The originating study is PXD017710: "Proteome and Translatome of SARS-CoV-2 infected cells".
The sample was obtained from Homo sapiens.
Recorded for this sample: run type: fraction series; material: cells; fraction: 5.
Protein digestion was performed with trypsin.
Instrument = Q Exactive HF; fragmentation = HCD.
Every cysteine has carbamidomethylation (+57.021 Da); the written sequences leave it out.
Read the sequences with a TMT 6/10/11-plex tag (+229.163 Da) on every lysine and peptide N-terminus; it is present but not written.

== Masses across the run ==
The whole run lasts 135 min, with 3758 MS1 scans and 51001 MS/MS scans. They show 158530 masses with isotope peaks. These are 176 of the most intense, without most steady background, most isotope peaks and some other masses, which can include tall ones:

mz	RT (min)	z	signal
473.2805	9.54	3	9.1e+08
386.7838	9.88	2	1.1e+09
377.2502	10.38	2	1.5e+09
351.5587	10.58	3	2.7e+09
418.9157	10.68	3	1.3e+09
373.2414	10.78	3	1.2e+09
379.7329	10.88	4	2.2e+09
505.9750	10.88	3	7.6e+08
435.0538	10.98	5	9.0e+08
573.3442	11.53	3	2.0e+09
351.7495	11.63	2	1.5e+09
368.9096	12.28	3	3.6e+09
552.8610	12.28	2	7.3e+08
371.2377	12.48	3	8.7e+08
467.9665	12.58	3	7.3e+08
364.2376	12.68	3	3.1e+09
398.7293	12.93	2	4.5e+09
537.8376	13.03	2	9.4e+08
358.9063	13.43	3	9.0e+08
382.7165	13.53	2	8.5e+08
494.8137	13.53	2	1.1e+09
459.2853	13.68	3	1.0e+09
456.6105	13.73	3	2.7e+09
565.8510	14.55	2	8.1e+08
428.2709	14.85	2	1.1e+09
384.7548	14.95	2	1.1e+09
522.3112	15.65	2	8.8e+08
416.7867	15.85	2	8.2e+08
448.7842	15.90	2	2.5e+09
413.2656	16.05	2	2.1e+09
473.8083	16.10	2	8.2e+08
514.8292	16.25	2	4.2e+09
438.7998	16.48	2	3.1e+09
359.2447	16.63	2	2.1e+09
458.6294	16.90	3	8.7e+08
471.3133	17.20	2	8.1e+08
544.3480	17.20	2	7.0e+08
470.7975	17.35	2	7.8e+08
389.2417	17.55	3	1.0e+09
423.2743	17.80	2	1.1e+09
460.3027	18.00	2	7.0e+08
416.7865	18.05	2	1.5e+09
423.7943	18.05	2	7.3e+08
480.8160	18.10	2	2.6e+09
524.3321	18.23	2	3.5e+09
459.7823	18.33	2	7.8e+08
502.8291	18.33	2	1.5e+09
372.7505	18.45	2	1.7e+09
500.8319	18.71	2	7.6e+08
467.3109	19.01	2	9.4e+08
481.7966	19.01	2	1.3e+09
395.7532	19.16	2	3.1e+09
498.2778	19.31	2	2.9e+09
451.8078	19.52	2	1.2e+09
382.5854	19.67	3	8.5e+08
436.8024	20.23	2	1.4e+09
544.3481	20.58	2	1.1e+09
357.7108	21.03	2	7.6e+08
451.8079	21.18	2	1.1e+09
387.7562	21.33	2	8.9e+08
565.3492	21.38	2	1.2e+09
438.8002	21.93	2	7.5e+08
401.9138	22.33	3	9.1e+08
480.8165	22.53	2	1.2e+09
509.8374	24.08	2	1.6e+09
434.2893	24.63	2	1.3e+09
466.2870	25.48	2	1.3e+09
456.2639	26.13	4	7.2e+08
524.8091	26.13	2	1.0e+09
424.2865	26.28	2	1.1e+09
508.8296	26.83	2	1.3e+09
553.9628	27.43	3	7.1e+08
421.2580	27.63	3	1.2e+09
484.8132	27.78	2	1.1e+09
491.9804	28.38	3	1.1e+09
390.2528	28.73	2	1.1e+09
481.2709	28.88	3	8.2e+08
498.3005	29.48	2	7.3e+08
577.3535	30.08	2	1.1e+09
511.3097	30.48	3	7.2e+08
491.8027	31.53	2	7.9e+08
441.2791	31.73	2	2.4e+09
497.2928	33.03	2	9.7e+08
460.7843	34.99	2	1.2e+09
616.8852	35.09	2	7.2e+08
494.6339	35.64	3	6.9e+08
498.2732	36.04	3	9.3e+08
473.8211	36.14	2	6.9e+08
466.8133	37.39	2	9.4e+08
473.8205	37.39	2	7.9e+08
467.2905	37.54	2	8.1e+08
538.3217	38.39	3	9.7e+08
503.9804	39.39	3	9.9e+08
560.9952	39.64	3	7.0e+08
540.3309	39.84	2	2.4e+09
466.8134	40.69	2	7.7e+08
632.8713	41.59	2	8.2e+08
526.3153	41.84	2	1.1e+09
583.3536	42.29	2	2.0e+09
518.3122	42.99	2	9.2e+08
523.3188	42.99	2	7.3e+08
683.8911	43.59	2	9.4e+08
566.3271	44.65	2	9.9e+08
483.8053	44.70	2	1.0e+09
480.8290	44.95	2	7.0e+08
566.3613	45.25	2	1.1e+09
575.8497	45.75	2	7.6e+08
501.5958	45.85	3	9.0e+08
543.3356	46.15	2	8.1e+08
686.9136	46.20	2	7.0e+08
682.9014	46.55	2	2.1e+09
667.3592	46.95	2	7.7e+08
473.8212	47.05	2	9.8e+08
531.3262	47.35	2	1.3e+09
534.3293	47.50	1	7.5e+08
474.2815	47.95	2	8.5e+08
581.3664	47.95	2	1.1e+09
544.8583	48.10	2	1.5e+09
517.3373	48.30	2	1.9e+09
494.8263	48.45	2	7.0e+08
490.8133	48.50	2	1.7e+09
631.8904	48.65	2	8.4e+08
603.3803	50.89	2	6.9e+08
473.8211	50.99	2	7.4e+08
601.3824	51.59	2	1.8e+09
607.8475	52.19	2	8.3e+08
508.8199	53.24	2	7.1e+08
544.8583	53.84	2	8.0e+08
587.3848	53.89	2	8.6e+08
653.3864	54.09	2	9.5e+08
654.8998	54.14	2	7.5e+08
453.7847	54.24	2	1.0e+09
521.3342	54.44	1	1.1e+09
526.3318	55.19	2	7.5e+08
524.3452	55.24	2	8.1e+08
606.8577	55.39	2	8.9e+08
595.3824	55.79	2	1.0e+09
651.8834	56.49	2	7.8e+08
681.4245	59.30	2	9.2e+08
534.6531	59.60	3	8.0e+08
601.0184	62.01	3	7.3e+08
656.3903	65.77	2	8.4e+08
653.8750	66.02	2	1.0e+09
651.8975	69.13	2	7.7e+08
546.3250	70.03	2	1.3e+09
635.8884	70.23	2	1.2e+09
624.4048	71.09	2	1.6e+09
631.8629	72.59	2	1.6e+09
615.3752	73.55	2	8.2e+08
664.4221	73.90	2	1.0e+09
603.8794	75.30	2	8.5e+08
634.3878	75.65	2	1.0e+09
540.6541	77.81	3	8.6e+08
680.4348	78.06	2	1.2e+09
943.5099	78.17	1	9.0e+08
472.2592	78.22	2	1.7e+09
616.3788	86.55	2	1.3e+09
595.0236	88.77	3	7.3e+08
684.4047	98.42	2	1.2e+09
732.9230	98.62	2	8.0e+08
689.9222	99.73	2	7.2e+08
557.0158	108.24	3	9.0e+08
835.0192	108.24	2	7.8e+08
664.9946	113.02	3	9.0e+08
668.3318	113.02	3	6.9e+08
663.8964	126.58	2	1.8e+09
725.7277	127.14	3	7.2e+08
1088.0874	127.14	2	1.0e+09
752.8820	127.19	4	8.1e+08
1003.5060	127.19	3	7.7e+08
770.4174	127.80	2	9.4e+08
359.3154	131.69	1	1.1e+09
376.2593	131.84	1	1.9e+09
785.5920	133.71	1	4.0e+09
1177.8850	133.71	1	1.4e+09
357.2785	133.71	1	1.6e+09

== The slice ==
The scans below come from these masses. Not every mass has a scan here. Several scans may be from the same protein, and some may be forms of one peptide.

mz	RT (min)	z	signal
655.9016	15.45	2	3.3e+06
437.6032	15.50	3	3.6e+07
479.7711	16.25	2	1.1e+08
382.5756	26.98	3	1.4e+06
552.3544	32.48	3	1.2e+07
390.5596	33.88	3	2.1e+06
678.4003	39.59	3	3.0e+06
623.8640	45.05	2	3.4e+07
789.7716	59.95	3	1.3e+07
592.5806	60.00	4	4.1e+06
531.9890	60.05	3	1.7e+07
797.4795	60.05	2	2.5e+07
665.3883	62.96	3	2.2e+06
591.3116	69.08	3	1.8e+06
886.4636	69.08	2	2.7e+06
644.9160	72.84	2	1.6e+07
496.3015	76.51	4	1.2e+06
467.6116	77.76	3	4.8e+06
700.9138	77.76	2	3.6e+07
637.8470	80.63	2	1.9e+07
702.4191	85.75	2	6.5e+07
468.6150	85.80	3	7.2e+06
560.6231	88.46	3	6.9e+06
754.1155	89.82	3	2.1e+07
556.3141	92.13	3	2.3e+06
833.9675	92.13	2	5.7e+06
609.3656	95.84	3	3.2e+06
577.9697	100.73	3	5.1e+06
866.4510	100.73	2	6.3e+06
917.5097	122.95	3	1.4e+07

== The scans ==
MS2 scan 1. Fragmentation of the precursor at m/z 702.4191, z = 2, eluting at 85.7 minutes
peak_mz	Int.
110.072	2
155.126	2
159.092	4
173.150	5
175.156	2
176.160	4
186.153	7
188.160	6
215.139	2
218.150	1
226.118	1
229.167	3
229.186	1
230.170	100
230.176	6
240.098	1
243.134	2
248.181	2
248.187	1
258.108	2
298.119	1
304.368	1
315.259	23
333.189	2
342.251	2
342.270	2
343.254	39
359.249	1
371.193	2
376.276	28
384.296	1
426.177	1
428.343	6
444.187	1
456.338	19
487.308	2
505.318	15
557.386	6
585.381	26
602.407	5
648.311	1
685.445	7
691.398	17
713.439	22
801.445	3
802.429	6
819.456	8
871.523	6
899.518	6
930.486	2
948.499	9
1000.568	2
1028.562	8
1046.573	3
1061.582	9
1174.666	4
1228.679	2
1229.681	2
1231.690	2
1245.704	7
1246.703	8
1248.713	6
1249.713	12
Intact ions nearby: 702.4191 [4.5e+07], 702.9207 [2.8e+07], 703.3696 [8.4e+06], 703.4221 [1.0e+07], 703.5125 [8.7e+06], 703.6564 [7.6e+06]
Proposed peptide: LLEQWEK
Probability: 99%
Source protein: DDB1- and CUL4-associated factor 1 (DCAF1, Q9Y4B6) (or a close relative)
Annotation: {"159.092": "imm(W)", "215.139": "LE-CO internal", "230.170": "whole tag", "240.098": "EQ-H2O internal", "243.134": "LE internal", "258.108": "EQ internal", "315.259": "a1", "343.254": "b1", "359.249": "y1-NH3", "371.193": "LEQ internal", "376.276": "y1", "426.177": "EQW-H2O internal", "428.343": "a2", "444.187": "EQW internal", "456.338": "b2", "487.308": "y2-H2O", "505.318": "y2", "557.386": "a3", "585.381": "b3", "685.445": "a4", "691.398": "y3", "713.439": "b4", "801.445": "y4-H2O", "802.429": "y4-NH3", "819.456": "y4", "871.523": "a5", "899.518": "b5", "930.486": "y5-H2O", "948.499": "y5", "1000.568": "a6", "1028.562": "b6", "1061.582": "y6"}

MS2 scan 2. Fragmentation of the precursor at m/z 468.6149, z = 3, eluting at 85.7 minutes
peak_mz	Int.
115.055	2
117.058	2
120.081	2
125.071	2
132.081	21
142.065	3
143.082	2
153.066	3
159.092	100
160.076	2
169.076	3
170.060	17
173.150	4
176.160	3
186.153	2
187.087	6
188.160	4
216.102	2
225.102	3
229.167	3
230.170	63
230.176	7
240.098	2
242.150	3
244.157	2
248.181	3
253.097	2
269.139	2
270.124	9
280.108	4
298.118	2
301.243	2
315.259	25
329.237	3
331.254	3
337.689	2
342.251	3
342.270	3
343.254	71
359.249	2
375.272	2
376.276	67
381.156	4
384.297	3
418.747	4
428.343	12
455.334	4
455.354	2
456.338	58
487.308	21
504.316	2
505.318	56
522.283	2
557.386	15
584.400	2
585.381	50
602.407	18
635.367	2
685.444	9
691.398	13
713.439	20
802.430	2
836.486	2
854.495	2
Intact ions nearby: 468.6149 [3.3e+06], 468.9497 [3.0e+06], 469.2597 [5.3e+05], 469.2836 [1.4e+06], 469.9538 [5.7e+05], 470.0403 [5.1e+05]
Same neutral mass as scan 1, at another charge and at about the same time. Recurring here: scan 1's b1, b2, b3, b4, y1, y2 and y3.
Proposed peptide: LLEQWEK
Probability: 98%
Source protein: DDB1- and CUL4-associated factor 1 (DCAF1, Q9Y4B6) (or a close relative)
Annotation: {"159.092": "imm(W)", "230.170": "whole tag", "244.157": "y2-H2O²⁺", "315.259": "a1", "337.689": "y3-NH3²⁺", "343.254": "b1", "359.249": "y1-NH3", "376.276": "y1", "428.343": "a2", "456.338": "b2", "487.308": "y2-H2O", "505.318": "y2", "557.386": "a3", "585.381": "b3", "685.444": "a4", "691.398": "y3", "713.439": "b4", "802.430": "y4-NH3"}

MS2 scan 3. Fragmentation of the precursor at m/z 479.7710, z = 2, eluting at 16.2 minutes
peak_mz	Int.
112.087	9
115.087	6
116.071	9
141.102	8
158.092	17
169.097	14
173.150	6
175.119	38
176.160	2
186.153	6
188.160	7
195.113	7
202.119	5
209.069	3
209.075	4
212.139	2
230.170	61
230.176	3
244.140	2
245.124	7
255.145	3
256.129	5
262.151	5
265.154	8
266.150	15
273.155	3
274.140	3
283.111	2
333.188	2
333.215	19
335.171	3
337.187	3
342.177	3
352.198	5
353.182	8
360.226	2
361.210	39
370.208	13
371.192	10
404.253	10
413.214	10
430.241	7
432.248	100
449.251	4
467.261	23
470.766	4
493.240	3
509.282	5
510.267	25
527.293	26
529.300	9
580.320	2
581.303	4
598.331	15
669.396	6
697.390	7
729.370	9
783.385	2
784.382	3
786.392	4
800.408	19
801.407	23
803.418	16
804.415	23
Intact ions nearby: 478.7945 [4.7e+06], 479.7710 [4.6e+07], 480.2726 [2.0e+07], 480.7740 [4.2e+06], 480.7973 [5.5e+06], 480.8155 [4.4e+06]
Proposed peptide: MAPPASR
Probability: 99%
Source protein: Coiled-coil-helix-coiled-coil-helix domain-containing protein 2 (CHCHD2, Q9Y6H1) (or a close relative)
Annotation: {"112.087": "imm(R-NH3)", "141.102": "AP-CO internal", "158.092": "y1-NH3", "169.097": "AP internal", "175.119": "y1", "195.113": "PP internal", "230.170": "whole tag", "244.140": "y2-H2O", "245.124": "y2-NH3", "255.145": "y5-H2O²⁺", "256.129": "PAS internal", "262.151": "y2", "266.150": "APP internal", "333.188": "y3", "333.215": "a1", "337.187": "APPA internal", "353.182": "PPAS internal", "361.210": "b1", "404.253": "a2", "413.214": "y4-NH3", "430.241": "y4", "432.248": "b2", "470.766": "p-H2O²⁺", "509.282": "y5-H2O", "510.267": "y5-NH3", "527.293": "y5", "529.300": "b3", "580.320": "y6-H2O", "581.303": "y6-NH3", "598.331": "y6", "669.396": "a5", "697.390": "b5"}

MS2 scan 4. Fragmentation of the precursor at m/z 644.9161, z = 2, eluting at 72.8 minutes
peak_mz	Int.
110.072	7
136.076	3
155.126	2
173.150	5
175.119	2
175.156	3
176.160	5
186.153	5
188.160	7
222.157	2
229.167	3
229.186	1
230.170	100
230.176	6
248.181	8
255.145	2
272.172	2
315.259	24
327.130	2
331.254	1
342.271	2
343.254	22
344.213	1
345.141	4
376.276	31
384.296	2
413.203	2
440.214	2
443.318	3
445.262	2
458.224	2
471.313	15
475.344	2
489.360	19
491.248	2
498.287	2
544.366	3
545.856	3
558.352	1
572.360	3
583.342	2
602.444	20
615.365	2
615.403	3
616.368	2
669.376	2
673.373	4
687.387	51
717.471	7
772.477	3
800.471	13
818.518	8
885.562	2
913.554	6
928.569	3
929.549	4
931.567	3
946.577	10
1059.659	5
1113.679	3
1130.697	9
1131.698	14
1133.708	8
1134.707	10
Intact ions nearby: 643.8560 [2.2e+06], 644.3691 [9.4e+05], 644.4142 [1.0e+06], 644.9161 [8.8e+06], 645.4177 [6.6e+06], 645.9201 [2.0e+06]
Proposed peptide: IQTDILK
Probability: 70%
Next best: LQTDLLK (30%)
Leucine and isoleucine cannot be told apart here.
Source protein: Protein GOLM2 (GOLM2, Q6P4E1) (or a close relative)
Annotation (best match): {"230.170": "whole tag", "315.259": "a1", "327.130": "QTD-H2O internal", "343.254": "b1", "345.141": "QTD internal", "376.276": "y1", "443.318": "a2", "458.224": "QTDI internal", "471.313": "b2", "489.360": "y2", "544.366": "a3", "572.360": "b3", "602.444": "y3", "669.376": "b4-H2O", "687.387": "b4", "717.471": "y4", "772.477": "a5", "800.471": "b5", "818.518": "y5", "885.562": "a6", "913.554": "b6", "928.569": "y6-H2O", "929.549": "y6-NH3", "946.577": "y6"}

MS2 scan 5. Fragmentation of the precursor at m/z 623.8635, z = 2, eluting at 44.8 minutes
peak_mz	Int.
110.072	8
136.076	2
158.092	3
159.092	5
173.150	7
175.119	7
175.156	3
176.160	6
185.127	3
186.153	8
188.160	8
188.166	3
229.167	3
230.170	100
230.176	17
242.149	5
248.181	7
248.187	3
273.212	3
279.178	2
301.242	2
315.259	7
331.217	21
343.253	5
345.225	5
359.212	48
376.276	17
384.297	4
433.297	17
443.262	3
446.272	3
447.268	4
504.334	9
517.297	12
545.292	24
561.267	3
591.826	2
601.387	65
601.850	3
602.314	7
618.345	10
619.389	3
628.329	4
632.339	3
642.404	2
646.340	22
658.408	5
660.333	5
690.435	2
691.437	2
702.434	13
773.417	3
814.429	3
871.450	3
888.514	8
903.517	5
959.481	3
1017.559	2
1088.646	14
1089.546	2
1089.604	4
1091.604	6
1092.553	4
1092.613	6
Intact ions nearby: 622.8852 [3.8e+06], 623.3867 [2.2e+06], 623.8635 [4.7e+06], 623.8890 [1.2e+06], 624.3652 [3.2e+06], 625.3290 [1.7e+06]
Proposed peptide: EWTPAGK
Probability: 99%
Source protein: AP-3 complex subunit beta-1 (AP3B1, O00203)
Annotation: {"159.092": "imm(W)", "230.170": "whole tag", "331.217": "a1", "359.212": "b1", "376.276": "y1", "433.297": "y2", "504.334": "y3", "517.297": "a2", "545.292": "b2", "601.387": "y4", "618.345": "a3", "628.329": "b3-H2O", "646.340": "b3", "702.434": "y5", "814.429": "b5", "871.450": "b6", "888.514": "y6"}

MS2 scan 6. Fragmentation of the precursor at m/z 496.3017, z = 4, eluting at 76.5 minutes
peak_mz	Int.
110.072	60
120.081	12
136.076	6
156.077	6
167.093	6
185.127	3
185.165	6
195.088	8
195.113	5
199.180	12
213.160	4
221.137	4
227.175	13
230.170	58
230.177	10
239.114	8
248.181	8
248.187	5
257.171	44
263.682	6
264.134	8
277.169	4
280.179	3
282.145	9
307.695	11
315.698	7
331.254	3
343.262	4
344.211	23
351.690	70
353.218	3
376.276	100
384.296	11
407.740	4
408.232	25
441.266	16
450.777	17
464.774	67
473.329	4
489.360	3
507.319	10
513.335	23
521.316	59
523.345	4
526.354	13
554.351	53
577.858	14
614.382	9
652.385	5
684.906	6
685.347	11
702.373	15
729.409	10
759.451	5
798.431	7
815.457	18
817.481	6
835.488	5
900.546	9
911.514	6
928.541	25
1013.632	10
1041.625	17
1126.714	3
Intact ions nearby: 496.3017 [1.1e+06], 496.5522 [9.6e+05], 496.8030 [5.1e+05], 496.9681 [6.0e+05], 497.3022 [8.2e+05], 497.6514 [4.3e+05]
Proposed peptide: RNSDLLLLVDTHK
Probability: 98%
Source protein: Protein GOLM2 (GOLM2, Q6P4E1)
Annotation: {"110.072": "imm(H)", "185.165": "LV-CO internal", "199.180": "LL-CO internal", "213.160": "LV internal", "227.175": "LL internal", "230.170": "whole tag", "239.114": "TH internal", "257.171": "y2²⁺", "307.695": "y3²⁺", "351.690": "b4²⁺", "376.276": "y1", "408.232": "b5²⁺", "464.774": "b6²⁺", "513.335": "y2", "521.316": "b7²⁺", "577.858": "b8²⁺", "614.382": "y3", "684.906": "b10²⁺", "685.347": "b4-NH3", "702.373": "b4", "729.409": "y4", "798.431": "b5-NH3", "815.457": "b5", "900.546": "a6", "911.514": "b6-NH3", "928.541": "b6", "1013.632": "a7", "1041.625": "b7"}

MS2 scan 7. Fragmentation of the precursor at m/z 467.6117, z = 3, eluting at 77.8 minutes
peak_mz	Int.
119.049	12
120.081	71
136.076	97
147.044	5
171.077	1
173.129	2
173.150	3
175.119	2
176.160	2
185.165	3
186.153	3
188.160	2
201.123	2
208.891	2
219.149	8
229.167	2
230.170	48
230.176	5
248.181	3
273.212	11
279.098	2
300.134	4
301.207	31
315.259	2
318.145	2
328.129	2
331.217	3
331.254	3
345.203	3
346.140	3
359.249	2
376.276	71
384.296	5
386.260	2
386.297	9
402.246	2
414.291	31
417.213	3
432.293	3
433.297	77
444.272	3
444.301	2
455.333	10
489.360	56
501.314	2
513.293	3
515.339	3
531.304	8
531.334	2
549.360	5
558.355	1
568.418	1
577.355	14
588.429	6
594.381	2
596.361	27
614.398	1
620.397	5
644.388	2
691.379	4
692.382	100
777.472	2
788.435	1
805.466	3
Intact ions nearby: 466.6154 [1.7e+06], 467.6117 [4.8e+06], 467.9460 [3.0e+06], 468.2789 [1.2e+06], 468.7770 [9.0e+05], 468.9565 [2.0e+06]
Proposed peptide: AIYDIYGK
Probability: 99%
Source protein: DnaJ homolog subfamily C member 11 (DNAJC11, Q9NVH1)
Annotation: {"136.076": "imm(Y)", "230.170": "whole tag", "273.212": "a1", "279.098": "YD internal", "301.207": "b1", "359.249": "y1-NH3", "376.276": "y1", "386.297": "a2", "414.291": "b2", "433.297": "y2", "549.360": "a3", "577.355": "b3", "596.361": "y3", "692.382": "b4", "777.472": "a5", "805.466": "b5"}

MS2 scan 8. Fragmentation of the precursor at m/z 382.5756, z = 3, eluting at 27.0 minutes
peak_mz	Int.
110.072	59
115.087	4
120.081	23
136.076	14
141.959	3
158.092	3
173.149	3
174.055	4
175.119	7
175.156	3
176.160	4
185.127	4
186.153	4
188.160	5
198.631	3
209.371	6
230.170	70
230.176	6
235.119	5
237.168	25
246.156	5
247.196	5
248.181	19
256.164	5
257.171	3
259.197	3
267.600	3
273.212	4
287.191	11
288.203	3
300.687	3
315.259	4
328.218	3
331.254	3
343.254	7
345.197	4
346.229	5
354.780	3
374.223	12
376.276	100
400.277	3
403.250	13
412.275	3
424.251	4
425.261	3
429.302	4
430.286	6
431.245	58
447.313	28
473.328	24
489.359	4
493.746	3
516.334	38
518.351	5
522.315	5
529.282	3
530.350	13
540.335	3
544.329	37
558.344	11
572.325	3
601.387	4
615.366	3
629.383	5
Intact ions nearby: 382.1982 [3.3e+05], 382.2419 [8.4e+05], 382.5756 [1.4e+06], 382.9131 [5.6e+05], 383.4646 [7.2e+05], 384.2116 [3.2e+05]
Proposed peptide: GSGLAGPK with an M+1 precursor
Probability: 99%
Source protein: Actin-binding protein WASF2 (WASF2, Q9Y6W5)
Annotation: {"185.127": "LA internal", "230.170": "whole tag", "237.168": "y2²⁺", "259.197": "a1", "287.191": "b1", "346.229": "a2", "374.223": "b2", "376.276": "y1", "403.250": "a3", "431.245": "b3", "473.328": "y2", "516.334": "a4", "530.350": "y3", "544.329": "b4", "601.387": "y4", "615.366": "b5"}

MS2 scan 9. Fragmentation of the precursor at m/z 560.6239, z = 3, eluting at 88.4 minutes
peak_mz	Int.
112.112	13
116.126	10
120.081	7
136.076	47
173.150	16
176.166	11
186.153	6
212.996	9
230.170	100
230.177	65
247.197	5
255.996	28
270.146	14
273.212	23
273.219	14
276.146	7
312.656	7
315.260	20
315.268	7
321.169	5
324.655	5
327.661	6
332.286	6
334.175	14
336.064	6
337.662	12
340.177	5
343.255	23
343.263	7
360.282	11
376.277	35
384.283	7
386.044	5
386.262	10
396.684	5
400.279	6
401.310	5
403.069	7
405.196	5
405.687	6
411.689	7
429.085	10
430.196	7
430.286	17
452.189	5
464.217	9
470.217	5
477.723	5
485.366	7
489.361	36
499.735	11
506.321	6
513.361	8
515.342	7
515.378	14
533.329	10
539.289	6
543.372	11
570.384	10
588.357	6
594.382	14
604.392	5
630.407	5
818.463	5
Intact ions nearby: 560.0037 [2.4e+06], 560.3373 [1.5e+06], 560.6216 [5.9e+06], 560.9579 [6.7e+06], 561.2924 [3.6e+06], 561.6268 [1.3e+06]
Proposed peptide: no peptide assigned

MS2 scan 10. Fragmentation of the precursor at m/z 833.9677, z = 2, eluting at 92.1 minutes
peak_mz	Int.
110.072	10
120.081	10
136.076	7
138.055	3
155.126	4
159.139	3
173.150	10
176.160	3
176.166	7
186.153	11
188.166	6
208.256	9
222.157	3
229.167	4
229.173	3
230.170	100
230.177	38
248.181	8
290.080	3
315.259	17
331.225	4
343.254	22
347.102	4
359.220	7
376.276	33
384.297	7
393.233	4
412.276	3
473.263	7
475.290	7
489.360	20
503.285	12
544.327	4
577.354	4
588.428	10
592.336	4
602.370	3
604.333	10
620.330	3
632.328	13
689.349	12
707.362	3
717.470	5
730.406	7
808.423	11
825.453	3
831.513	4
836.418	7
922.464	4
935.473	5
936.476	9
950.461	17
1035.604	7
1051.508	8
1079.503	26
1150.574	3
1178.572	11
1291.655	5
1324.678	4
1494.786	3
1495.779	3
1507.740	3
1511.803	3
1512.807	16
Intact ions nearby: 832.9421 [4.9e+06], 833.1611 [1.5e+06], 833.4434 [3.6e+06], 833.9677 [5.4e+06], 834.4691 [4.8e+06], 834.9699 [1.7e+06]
Proposed peptide: LCEGFNEVLK
Probability: 99%
Source protein: Coiled-coil-helix-coiled-coil-helix domain-containing protein 2 (CHCHD2, Q9Y6H1)
Annotation: {"120.081": "imm(F)", "230.170": "whole tag", "290.080": "CE internal", "315.259": "a1", "343.254": "b1", "347.102": "CEG internal", "376.276": "y1", "475.290": "a2", "489.360": "y2", "503.285": "b2", "588.428": "y3", "604.333": "a3", "632.328": "b3", "689.349": "b4", "717.470": "y4", "808.423": "a5", "825.453": "p-NH3²⁺", "831.513": "y5", "836.418": "b5", "922.464": "a6", "950.461": "b6", "1035.604": "y7", "1051.508": "a7", "1079.503": "b7", "1150.574": "a8", "1178.572": "b8", "1291.655": "b9", "1324.678": "y9"}

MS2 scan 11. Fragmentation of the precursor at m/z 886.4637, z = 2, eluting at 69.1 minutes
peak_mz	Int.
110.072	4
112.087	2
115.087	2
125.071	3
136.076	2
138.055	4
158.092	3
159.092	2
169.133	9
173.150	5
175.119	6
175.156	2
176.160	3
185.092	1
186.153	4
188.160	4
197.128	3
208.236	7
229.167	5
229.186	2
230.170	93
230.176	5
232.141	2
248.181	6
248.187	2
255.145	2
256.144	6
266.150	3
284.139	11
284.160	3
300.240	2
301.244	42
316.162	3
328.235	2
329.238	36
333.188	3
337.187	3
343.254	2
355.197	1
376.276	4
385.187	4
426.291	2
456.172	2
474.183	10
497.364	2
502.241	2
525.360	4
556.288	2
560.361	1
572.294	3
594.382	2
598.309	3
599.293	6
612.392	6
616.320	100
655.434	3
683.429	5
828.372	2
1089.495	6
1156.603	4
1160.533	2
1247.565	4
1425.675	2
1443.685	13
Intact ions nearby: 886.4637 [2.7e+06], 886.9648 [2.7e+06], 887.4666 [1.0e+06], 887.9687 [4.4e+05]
Proposed peptide: VPVSAPSSSDPWTGR
Probability: 99%
Source protein: E3 ubiquitin-protein ligase CBL (CBL, P22681)
Annotation: {"112.087": "imm(R-NH3)", "158.092": "y1-NH3", "159.092": "imm(W)", "169.133": "PV-CO internal", "175.119": "y1", "185.092": "PS internal", "197.128": "PV internal", "230.170": "whole tag", "232.141": "y2", "256.144": "PW-CO internal", "266.150": "PVS-H2O internal", "284.139": "PW internal", "284.160": "PVS internal", "301.244": "a1", "316.162": "y3-NH3", "329.238": "b1", "333.188": "y3", "355.197": "PVSA internal", "385.187": "PWT internal", "426.291": "b2", "474.183": "PSSSD internal", "497.364": "a3", "502.241": "y4-NH3", "525.360": "b3", "594.382": "b4-H2O", "598.309": "y5-H2O", "599.293": "y5-NH3", "612.392": "b4", "616.320": "y5", "655.434": "a5", "683.429": "b5", "1089.495": "y10", "1156.603": "b10", "1160.533": "y11", "1247.565": "y12", "1425.675": "y14-H2O", "1443.685": "y14"}

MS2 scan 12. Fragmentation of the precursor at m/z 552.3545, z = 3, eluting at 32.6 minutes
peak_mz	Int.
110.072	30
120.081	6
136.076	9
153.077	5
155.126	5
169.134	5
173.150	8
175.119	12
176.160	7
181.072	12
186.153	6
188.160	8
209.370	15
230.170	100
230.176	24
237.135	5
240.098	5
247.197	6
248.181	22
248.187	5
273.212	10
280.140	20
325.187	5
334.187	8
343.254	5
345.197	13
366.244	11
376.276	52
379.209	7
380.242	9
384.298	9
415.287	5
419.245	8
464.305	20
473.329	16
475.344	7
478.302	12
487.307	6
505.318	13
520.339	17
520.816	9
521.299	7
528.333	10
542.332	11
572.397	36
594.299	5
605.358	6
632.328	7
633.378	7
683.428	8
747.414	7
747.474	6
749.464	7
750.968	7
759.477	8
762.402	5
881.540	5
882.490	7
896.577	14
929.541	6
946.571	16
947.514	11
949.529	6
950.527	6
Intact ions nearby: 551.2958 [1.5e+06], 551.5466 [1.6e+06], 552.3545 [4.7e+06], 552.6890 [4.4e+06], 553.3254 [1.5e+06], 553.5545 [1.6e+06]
Proposed peptide: DGKPVQPVK
Probability: 99%
Source protein: Zinc finger matrin-type protein 2 (ZMAT2, Q96NC0)
Annotation: {"230.170": "whole tag", "325.187": "PVQ internal", "345.197": "b1", "376.276": "y1", "380.242": "b3²⁺", "475.344": "y2", "478.302": "b5²⁺", "542.332": "b6²⁺", "572.397": "y3", "683.428": "y4-NH3", "759.477": "b3", "896.577": "y6"}

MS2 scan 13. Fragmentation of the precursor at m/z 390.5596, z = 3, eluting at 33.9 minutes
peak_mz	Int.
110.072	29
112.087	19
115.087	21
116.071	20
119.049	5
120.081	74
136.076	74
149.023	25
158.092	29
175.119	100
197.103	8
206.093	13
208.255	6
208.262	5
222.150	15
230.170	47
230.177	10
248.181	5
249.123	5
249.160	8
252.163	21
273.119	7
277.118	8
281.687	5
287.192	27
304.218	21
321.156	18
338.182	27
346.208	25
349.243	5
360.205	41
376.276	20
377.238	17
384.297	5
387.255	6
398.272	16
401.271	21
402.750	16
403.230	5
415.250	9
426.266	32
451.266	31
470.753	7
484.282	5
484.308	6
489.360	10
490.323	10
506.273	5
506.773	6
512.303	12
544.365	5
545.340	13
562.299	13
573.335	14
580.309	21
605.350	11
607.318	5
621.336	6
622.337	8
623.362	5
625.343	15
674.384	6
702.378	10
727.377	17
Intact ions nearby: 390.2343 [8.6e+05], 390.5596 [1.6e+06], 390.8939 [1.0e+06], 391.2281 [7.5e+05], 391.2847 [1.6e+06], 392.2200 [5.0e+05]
Proposed peptide: GRFELYR
Probability: 99%
Source protein: Protein kinase C delta type (PRKCD, Q05655)
Annotation: {"112.087": "imm(R-NH3)", "120.081": "imm(F)", "136.076": "imm(Y)", "158.092": "y1-NH3", "175.119": "y1", "222.150": "b2²⁺", "230.170": "whole tag", "249.123": "FE-CO internal", "277.118": "FE internal", "287.192": "b1", "321.156": "y2-NH3", "338.182": "y2", "360.205": "b4²⁺", "426.266": "b2-NH3", "451.266": "y3", "562.299": "y4-H2O", "573.335": "b3-NH3", "580.309": "y4", "702.378": "b4-NH3", "727.377": "y5"}

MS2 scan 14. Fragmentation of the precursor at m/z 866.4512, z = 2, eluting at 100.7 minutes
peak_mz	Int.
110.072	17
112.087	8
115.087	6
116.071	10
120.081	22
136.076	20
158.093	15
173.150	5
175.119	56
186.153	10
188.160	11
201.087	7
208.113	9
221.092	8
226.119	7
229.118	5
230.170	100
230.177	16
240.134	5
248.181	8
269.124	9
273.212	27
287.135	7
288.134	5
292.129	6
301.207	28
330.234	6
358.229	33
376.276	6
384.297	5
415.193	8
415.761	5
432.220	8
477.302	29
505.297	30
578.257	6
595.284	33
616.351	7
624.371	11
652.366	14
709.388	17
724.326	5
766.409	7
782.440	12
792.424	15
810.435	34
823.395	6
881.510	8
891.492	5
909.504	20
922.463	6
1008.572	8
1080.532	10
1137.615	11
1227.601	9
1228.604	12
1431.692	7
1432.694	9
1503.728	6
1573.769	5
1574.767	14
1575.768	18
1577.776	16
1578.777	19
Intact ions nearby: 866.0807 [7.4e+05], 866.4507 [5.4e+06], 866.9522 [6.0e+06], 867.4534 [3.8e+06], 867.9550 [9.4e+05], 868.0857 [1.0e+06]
Proposed peptide: AGFFGTVVEYGAER
Probability: 99%
Source protein: DnaJ homolog subfamily C member 11 (DNAJC11, Q9NVH1)
Annotation: {"112.087": "imm(R-NH3)", "120.081": "imm(F)", "136.076": "imm(Y)", "158.093": "y1-NH3", "175.119": "y1", "201.087": "AE internal", "221.092": "YG internal", "229.118": "VE internal", "230.170": "whole tag", "273.212": "a1", "287.135": "y2-NH3", "292.129": "YGA internal", "301.207": "b1", "330.234": "a2", "358.229": "b2", "415.193": "y4-NH3", "432.220": "y4", "477.302": "a3", "505.297": "b3", "578.257": "y5-NH3", "595.284": "y5", "624.371": "a4", "652.366": "b4", "709.388": "b5", "724.326": "y6", "782.440": "a6", "792.424": "b6-H2O", "810.435": "b6", "823.395": "y7", "881.510": "a7", "891.492": "b7-H2O", "909.504": "b7", "922.463": "y8", "1008.572": "b8", "1080.532": "y10", "1137.615": "b9", "1227.601": "y11", "1228.604": "y11+i", "1431.692": "y13", "1432.694": "y13+i"}

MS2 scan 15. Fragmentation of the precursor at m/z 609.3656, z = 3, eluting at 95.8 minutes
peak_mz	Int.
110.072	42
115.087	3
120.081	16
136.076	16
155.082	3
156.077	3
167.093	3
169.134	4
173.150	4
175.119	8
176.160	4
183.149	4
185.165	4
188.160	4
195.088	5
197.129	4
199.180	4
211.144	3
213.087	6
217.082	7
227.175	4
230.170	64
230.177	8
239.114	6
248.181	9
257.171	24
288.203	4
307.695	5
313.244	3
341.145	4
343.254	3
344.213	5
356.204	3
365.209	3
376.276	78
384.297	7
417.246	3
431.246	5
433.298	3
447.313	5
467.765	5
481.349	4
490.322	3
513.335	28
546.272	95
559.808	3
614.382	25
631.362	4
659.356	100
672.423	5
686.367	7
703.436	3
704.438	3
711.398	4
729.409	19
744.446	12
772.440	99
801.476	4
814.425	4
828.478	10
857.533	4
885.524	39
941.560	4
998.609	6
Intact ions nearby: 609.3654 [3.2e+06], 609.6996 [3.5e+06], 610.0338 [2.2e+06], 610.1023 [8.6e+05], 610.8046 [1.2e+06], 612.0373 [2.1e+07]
Compared with scan 6, this peptide measures about 156.10 Da lighter. The peaks in common include that scan's y1, y2, y2²⁺, y3, y3²⁺ and y4. Moved by the same mass: scan 6's b4 to 546.272 (b3 here), b5 to 659.356 (b4 here), b6 to 772.440 (b5 here), b7 to 885.524 (b6 here).
Proposed peptide: NSDLLLLVDTHK
Probability: 99%
Source protein: Protein GOLM2 (GOLM2, Q6P4E1)
Annotation: {"110.072": "imm(H)", "199.180": "LL-CO internal", "217.082": "DT internal", "227.175": "LL internal", "230.170": "whole tag", "239.114": "TH internal", "257.171": "y2²⁺", "307.695": "y3²⁺", "344.213": "b1", "356.204": "y4-H2O²⁺", "365.209": "y4²⁺", "376.276": "y1", "431.246": "b2", "513.335": "y2", "546.272": "b3", "614.382": "y3", "631.362": "a4", "659.356": "b4", "711.398": "y4-H2O", "729.409": "y4", "744.446": "a5", "772.440": "b5", "828.478": "y5", "857.533": "a6", "885.524": "b6", "941.560": "y6", "998.609": "b7"}

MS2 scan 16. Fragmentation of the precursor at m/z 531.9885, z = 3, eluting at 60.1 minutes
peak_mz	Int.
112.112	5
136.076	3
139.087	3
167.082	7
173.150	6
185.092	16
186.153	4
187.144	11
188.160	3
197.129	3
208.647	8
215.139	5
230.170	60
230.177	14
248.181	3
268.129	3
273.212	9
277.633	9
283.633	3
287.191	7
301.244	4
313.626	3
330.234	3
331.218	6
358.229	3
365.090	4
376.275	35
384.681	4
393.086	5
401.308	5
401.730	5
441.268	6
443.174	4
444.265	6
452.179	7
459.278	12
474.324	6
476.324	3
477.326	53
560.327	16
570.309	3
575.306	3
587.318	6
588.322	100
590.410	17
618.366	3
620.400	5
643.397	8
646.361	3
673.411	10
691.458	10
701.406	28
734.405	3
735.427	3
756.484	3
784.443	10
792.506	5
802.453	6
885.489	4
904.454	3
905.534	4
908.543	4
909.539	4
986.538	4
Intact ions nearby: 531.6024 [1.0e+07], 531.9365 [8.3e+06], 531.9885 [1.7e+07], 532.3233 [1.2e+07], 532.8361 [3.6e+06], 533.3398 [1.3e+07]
Proposed peptide: GATEITTTITK
Probability: 99%
Source protein: Alpha-2-macroglobulin (A2M, Q7SIH1, Bos taurus), a common contaminant
Annotation: {"187.144": "IT-CO internal", "197.129": "IT-H2O internal", "215.139": "IT internal", "230.170": "whole tag", "287.191": "b1", "330.234": "a2", "358.229": "b2", "376.275": "y1", "441.268": "b3-H2O", "459.278": "b3", "477.326": "y2", "560.327": "a4", "570.309": "b4-H2O", "588.322": "b4", "590.410": "y3", "673.411": "a5", "691.458": "y4", "701.406": "b5", "784.443": "b6-H2O", "792.506": "y5", "802.453": "b6", "885.489": "b7-H2O", "986.538": "b8-H2O"}

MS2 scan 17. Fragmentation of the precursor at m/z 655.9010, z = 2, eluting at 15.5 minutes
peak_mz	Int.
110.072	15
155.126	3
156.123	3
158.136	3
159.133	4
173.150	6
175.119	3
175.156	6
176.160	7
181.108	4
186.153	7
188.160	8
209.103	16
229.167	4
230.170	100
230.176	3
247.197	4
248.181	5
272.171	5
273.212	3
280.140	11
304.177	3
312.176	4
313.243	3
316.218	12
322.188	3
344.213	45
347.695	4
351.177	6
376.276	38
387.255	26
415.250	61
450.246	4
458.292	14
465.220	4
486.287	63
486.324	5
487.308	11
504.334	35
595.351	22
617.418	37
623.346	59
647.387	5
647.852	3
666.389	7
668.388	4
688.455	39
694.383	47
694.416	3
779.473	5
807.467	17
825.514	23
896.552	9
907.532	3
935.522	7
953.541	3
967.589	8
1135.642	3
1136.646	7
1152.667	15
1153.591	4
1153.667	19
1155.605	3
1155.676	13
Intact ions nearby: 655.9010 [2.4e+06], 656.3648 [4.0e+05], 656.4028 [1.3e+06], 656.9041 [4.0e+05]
Proposed peptide: NAAHAIQK
Probability: 99%
Source protein: AP-3 complex subunit beta-1 (AP3B1, O00203)
Annotation: {"110.072": "imm(H)", "181.108": "AH-CO internal", "209.103": "AH internal", "230.170": "whole tag", "280.140": "AAH internal", "312.176": "b4²⁺", "316.218": "a1", "322.188": "HAI internal", "344.213": "b1", "347.695": "b5²⁺", "351.177": "AAHA internal", "376.276": "y1", "387.255": "a2", "415.250": "b2", "450.246": "HAIQ internal", "458.292": "a3", "486.287": "b3", "486.324": "y2-H2O", "487.308": "y2-NH3", "504.334": "y2", "595.351": "a4", "617.418": "y3", "623.346": "b4", "647.387": "p-NH3²⁺", "666.389": "a5", "688.455": "y4", "694.383": "b5", "779.473": "a6", "807.467": "b6", "825.514": "y5", "896.552": "y6", "907.532": "a7", "935.522": "b7", "967.589": "y7"}

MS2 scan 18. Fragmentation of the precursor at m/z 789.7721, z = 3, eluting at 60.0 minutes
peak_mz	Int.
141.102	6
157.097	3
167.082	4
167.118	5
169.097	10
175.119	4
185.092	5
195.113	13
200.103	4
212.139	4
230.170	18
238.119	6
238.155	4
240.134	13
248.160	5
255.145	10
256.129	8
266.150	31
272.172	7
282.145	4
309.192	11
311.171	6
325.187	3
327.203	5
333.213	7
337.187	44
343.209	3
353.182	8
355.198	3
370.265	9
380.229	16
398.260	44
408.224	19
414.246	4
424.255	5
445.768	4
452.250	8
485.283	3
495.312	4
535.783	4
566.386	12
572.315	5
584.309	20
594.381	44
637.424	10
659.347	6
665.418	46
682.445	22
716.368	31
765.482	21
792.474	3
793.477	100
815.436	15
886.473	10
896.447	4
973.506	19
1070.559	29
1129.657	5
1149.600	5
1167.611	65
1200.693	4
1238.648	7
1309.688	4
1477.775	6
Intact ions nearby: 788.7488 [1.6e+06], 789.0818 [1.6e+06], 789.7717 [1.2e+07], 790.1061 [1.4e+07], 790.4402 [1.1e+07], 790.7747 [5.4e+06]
Proposed peptide: PAPVAQPPAAAPPSAVGSSAAAPR
Probability: 99%
Source protein: Coiled-coil-helix-coiled-coil-helix domain-containing protein 2 (CHCHD2, Q9Y6H1) (or a close relative)
Annotation: {"141.102": "AP-CO internal", "157.097": "VG internal", "167.082": "PS-H2O internal", "167.118": "PP-CO internal", "169.097": "AP internal", "175.119": "y1", "185.092": "PS internal", "195.113": "PP internal", "200.103": "AQ internal", "230.170": "whole tag", "238.119": "PSA-H2O internal", "240.134": "PAA internal", "255.145": "y2-NH3", "256.129": "PSA internal", "266.150": "PPA internal", "272.172": "y2", "282.145": "PPS internal", "311.171": "PAAA internal", "337.187": "PPAA internal", "343.209": "y3", "353.182": "APPS internal", "355.198": "PSAV internal", "370.265": "a2", "398.260": "b2", "408.224": "y9²⁺", "414.246": "y4", "452.250": "PPSAV internal", "485.283": "y5", "495.312": "b3", "535.783": "y12²⁺", "566.386": "a4", "572.315": "y6", "584.309": "y13²⁺", "594.381": "b4", "637.424": "a5", "659.347": "y7", "665.418": "b5", "716.368": "y8", "765.482": "a6", "793.477": "b6", "815.436": "y9", "886.473": "y10", "973.506": "y11", "1070.559": "y12", "1129.657": "b10", "1149.600": "y13-H2O", "1167.611": "y13", "1200.693": "b11", "1238.648": "y14", "1309.688": "y15", "1477.775": "y17"}

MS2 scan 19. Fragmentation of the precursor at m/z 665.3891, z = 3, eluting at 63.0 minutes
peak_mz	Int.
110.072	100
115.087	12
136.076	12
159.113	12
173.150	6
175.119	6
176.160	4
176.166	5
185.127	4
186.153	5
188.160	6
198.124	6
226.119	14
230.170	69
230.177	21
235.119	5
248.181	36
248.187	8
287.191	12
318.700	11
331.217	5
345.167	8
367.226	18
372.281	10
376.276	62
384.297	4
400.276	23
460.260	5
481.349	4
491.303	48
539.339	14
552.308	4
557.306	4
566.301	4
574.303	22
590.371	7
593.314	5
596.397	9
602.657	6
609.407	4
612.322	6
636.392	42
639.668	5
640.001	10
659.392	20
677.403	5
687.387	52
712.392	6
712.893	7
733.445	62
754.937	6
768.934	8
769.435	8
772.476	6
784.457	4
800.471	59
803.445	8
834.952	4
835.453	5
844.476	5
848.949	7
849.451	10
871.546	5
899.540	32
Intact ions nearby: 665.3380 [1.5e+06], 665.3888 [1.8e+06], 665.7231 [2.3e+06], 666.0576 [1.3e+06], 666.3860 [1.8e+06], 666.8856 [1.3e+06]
Proposed peptide: TEGGILVHPQPPYK
Probability: 99%
Source protein: DDB1- and CUL4-associated factor 1 (DCAF1, Q9Y4B6)
Annotation: {"110.072": "imm(H)", "136.076": "imm(Y)", "198.124": "PQ-CO internal", "226.119": "PQ internal", "230.170": "whole tag", "235.119": "HP internal", "318.700": "y3²⁺", "331.217": "b1", "367.226": "y4²⁺", "376.276": "y1", "460.260": "b2", "539.339": "y2", "574.303": "b4", "636.392": "y3", "659.392": "a5", "687.387": "b5", "733.445": "y4", "772.476": "a6", "800.471": "b6", "844.476": "y5-NH3", "871.546": "a7", "899.540": "b7"}

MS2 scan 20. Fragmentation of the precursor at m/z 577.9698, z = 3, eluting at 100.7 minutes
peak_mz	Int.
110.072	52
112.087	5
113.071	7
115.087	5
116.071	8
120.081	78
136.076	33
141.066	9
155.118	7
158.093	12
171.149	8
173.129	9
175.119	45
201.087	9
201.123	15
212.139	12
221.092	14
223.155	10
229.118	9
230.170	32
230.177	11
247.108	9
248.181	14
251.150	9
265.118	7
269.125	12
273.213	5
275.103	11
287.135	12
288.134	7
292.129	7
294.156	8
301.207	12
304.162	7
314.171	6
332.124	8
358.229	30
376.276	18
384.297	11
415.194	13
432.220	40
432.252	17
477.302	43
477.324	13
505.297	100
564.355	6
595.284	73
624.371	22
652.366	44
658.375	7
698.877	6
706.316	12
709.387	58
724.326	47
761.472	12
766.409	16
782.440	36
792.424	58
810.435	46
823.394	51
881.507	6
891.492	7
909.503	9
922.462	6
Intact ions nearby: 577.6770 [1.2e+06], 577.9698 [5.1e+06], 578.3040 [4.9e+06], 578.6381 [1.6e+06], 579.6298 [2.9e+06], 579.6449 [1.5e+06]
The same neutral mass as scan 14, at another charge and at about the same time. Recurring here: that scan's b6, b7, y1, y4, y5, y6, y7 and y8.
Proposed peptide: AGFFGTVVEYGAER
Probability: 99%
Source protein: DnaJ homolog subfamily C member 11 (DNAJC11, Q9NVH1)
Annotation: {"112.087": "imm(R-NH3)", "120.081": "imm(F)", "136.076": "imm(Y)", "158.093": "y1-NH3", "173.129": "TV-CO internal", "175.119": "y1", "201.087": "AE internal", "201.123": "TV internal", "221.092": "YG internal", "229.118": "VE internal", "230.170": "whole tag", "273.213": "a1", "287.135": "y2-NH3", "292.129": "YGA internal", "301.207": "b1", "304.162": "y2", "358.229": "b2", "415.194": "y4-NH3", "432.220": "y4", "477.302": "a3", "505.297": "b3", "595.284": "y5", "624.371": "a4", "652.366": "b4", "706.316": "y6-H2O", "709.387": "b5", "724.326": "y6", "782.440": "a6", "792.424": "b6-H2O", "810.435": "b6", "823.394": "y7", "881.507": "a7", "891.492": "b7-H2O", "909.503": "b7", "922.462": "y8"}

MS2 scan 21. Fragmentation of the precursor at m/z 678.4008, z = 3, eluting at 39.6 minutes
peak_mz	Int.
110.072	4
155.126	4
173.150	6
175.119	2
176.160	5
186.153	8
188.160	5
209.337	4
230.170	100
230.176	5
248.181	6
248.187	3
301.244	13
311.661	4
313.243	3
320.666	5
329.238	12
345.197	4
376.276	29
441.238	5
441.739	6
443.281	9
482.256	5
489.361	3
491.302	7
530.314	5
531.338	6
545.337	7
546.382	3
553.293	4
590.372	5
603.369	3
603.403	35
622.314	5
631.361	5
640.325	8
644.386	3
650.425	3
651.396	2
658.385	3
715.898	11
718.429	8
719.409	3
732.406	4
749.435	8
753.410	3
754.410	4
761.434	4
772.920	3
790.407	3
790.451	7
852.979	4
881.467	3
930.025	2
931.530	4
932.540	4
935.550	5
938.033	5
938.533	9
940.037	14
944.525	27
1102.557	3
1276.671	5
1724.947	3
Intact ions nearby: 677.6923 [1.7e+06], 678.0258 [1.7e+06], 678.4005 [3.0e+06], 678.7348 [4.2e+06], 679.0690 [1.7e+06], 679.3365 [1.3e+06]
Proposed peptide: VNSTTKPEDGGLK
Probability: 99%
Source protein: DDB1- and CUL4-associated factor 1 (DCAF1, Q9Y4B6)
Annotation: {"230.170": "whole tag", "301.244": "a1", "329.238": "b1", "376.276": "y1", "443.281": "b2", "489.361": "y2", "530.314": "b3", "545.337": "b6²⁺", "546.382": "y3", "603.369": "a4", "603.403": "y4", "631.361": "b4", "651.396": "y8²⁺", "658.385": "b8²⁺", "715.898": "b9²⁺", "718.429": "y5", "732.406": "b5", "772.920": "b11²⁺", "852.979": "y12²⁺", "944.525": "y7"}

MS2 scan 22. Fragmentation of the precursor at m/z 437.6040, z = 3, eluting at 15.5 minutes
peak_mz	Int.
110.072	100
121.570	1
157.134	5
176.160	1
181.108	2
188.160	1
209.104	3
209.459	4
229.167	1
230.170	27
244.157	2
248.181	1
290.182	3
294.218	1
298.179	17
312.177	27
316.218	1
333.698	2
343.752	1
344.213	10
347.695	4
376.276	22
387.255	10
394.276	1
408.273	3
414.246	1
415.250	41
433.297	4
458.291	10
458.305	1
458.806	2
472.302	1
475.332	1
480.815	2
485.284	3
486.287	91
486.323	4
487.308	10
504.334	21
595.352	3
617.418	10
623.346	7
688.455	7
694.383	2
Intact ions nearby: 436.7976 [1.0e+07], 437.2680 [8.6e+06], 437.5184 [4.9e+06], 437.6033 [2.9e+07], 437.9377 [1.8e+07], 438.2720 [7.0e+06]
The same neutral mass as scan 17, in a different charge state and at about the same time. Shared peaks include scan 17's b4, b4²⁺, b5, b5²⁺, y1, y2, y3 and y4.
Proposed peptide: NAAHAIQK
Probability: 99%
Source protein: AP-3 complex subunit beta-1 (AP3B1, O00203)
Annotation: {"110.072": "imm(H)", "181.108": "AH-CO internal", "209.104": "AH internal", "230.170": "whole tag", "244.157": "y2-NH3²⁺", "312.177": "b4²⁺", "316.218": "a1", "344.213": "b1", "347.695": "b5²⁺", "376.276": "y1", "387.255": "a2", "415.250": "b2", "458.291": "a3", "486.287": "b3", "486.323": "y2-H2O", "487.308": "y2-NH3", "504.334": "y2", "595.352": "a4", "617.418": "y3", "623.346": "b4", "688.455": "y4", "694.383": "b5"}

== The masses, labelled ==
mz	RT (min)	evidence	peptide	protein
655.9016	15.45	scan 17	NAAHAIQK	AP3B1
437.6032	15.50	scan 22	NAAHAIQK	AP3B1
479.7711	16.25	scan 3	MAPPASR	CHCHD2 (or a close relative)
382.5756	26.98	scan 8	GSGLAGPK with an M+1 precursor	WASF2
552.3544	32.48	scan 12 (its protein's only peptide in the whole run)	DGKPVQPVK	ZMAT2 (rests on one peptide)
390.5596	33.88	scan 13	GRFELYR	PRKCD
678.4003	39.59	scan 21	VNSTTKPEDGGLK	DCAF1
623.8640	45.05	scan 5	EWTPAGK	AP3B1
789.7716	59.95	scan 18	PAPVAQPPAAAPPSAVGSSAAAPR	CHCHD2 (or a close relative)
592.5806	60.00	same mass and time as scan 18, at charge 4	PAPVAQPPAAAPPSAVGSSAAAPR	CHCHD2 (or a close relative)
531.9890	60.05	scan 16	GATEITTTITK	A2M of Bos taurus, a contaminant
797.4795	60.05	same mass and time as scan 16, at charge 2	GATEITTTITK	A2M of Bos taurus, a contaminant
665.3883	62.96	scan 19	TEGGILVHPQPPYK	DCAF1
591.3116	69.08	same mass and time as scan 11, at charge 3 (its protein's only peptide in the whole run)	VPVSAPSSSDPWTGR	CBL (rests on one peptide)
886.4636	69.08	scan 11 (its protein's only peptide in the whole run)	VPVSAPSSSDPWTGR	CBL (rests on one peptide)
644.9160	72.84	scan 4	IQTDILK (I or L uncertain)	GOLM2 (or a close relative)
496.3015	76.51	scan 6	RNSDLLLLVDTHK	GOLM2
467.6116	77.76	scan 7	AIYDIYGK	DNAJC11
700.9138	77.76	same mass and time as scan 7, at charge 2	AIYDIYGK	DNAJC11
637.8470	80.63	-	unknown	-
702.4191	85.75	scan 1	LLEQWEK	DCAF1 (or a close relative)
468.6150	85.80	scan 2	LLEQWEK	DCAF1 (or a close relative)
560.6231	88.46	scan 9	unknown	-
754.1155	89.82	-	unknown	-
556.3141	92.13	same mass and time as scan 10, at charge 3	LCEGFNEVLK	CHCHD2
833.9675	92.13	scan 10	LCEGFNEVLK	CHCHD2
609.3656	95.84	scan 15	NSDLLLLVDTHK	GOLM2
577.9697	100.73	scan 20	AGFFGTVVEYGAER	DNAJC11
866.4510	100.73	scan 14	AGFFGTVVEYGAER	DNAJC11
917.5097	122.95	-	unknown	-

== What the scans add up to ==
- Scans 1, 2, 19 and 21: 3 peptides of DDB1- and CUL4-associated factor 1 (DCAF1, Q9Y4B6). These scans cover residues 17-23, 253-265 and 546-559 of its 1507 residues. 1 of the peptides could also come from a close relative.
- Scans 3, 10 and 18: 3 peptides of Coiled-coil-helix-coiled-coil-helix domain-containing protein 2 (CHCHD2, Q9Y6H1). These scans cover residues 12-18, 28-51 and 133-142 of its 151 residues. 2 of the peptides could also come from a close relative.
- Scans 4, 6 and 15: 3 peptides of Protein GOLM2 (GOLM2, Q6P4E1). These scans cover residues 66-78 and 336-342 of its 436 residues. 1 of the peptides could also come from a close relative.
- Scans 5, 17 and 22: 2 peptides of AP-3 complex subunit beta-1 (AP3B1, O00203). These scans cover residues 169-176 and 659-665 of its 1094 residues.
- Scans 7, 14 and 20: 2 peptides of DnaJ homolog subfamily C member 11 (DNAJC11, Q9NVH1). These scans cover residues 76-83 and 328-341 of its 559 residues.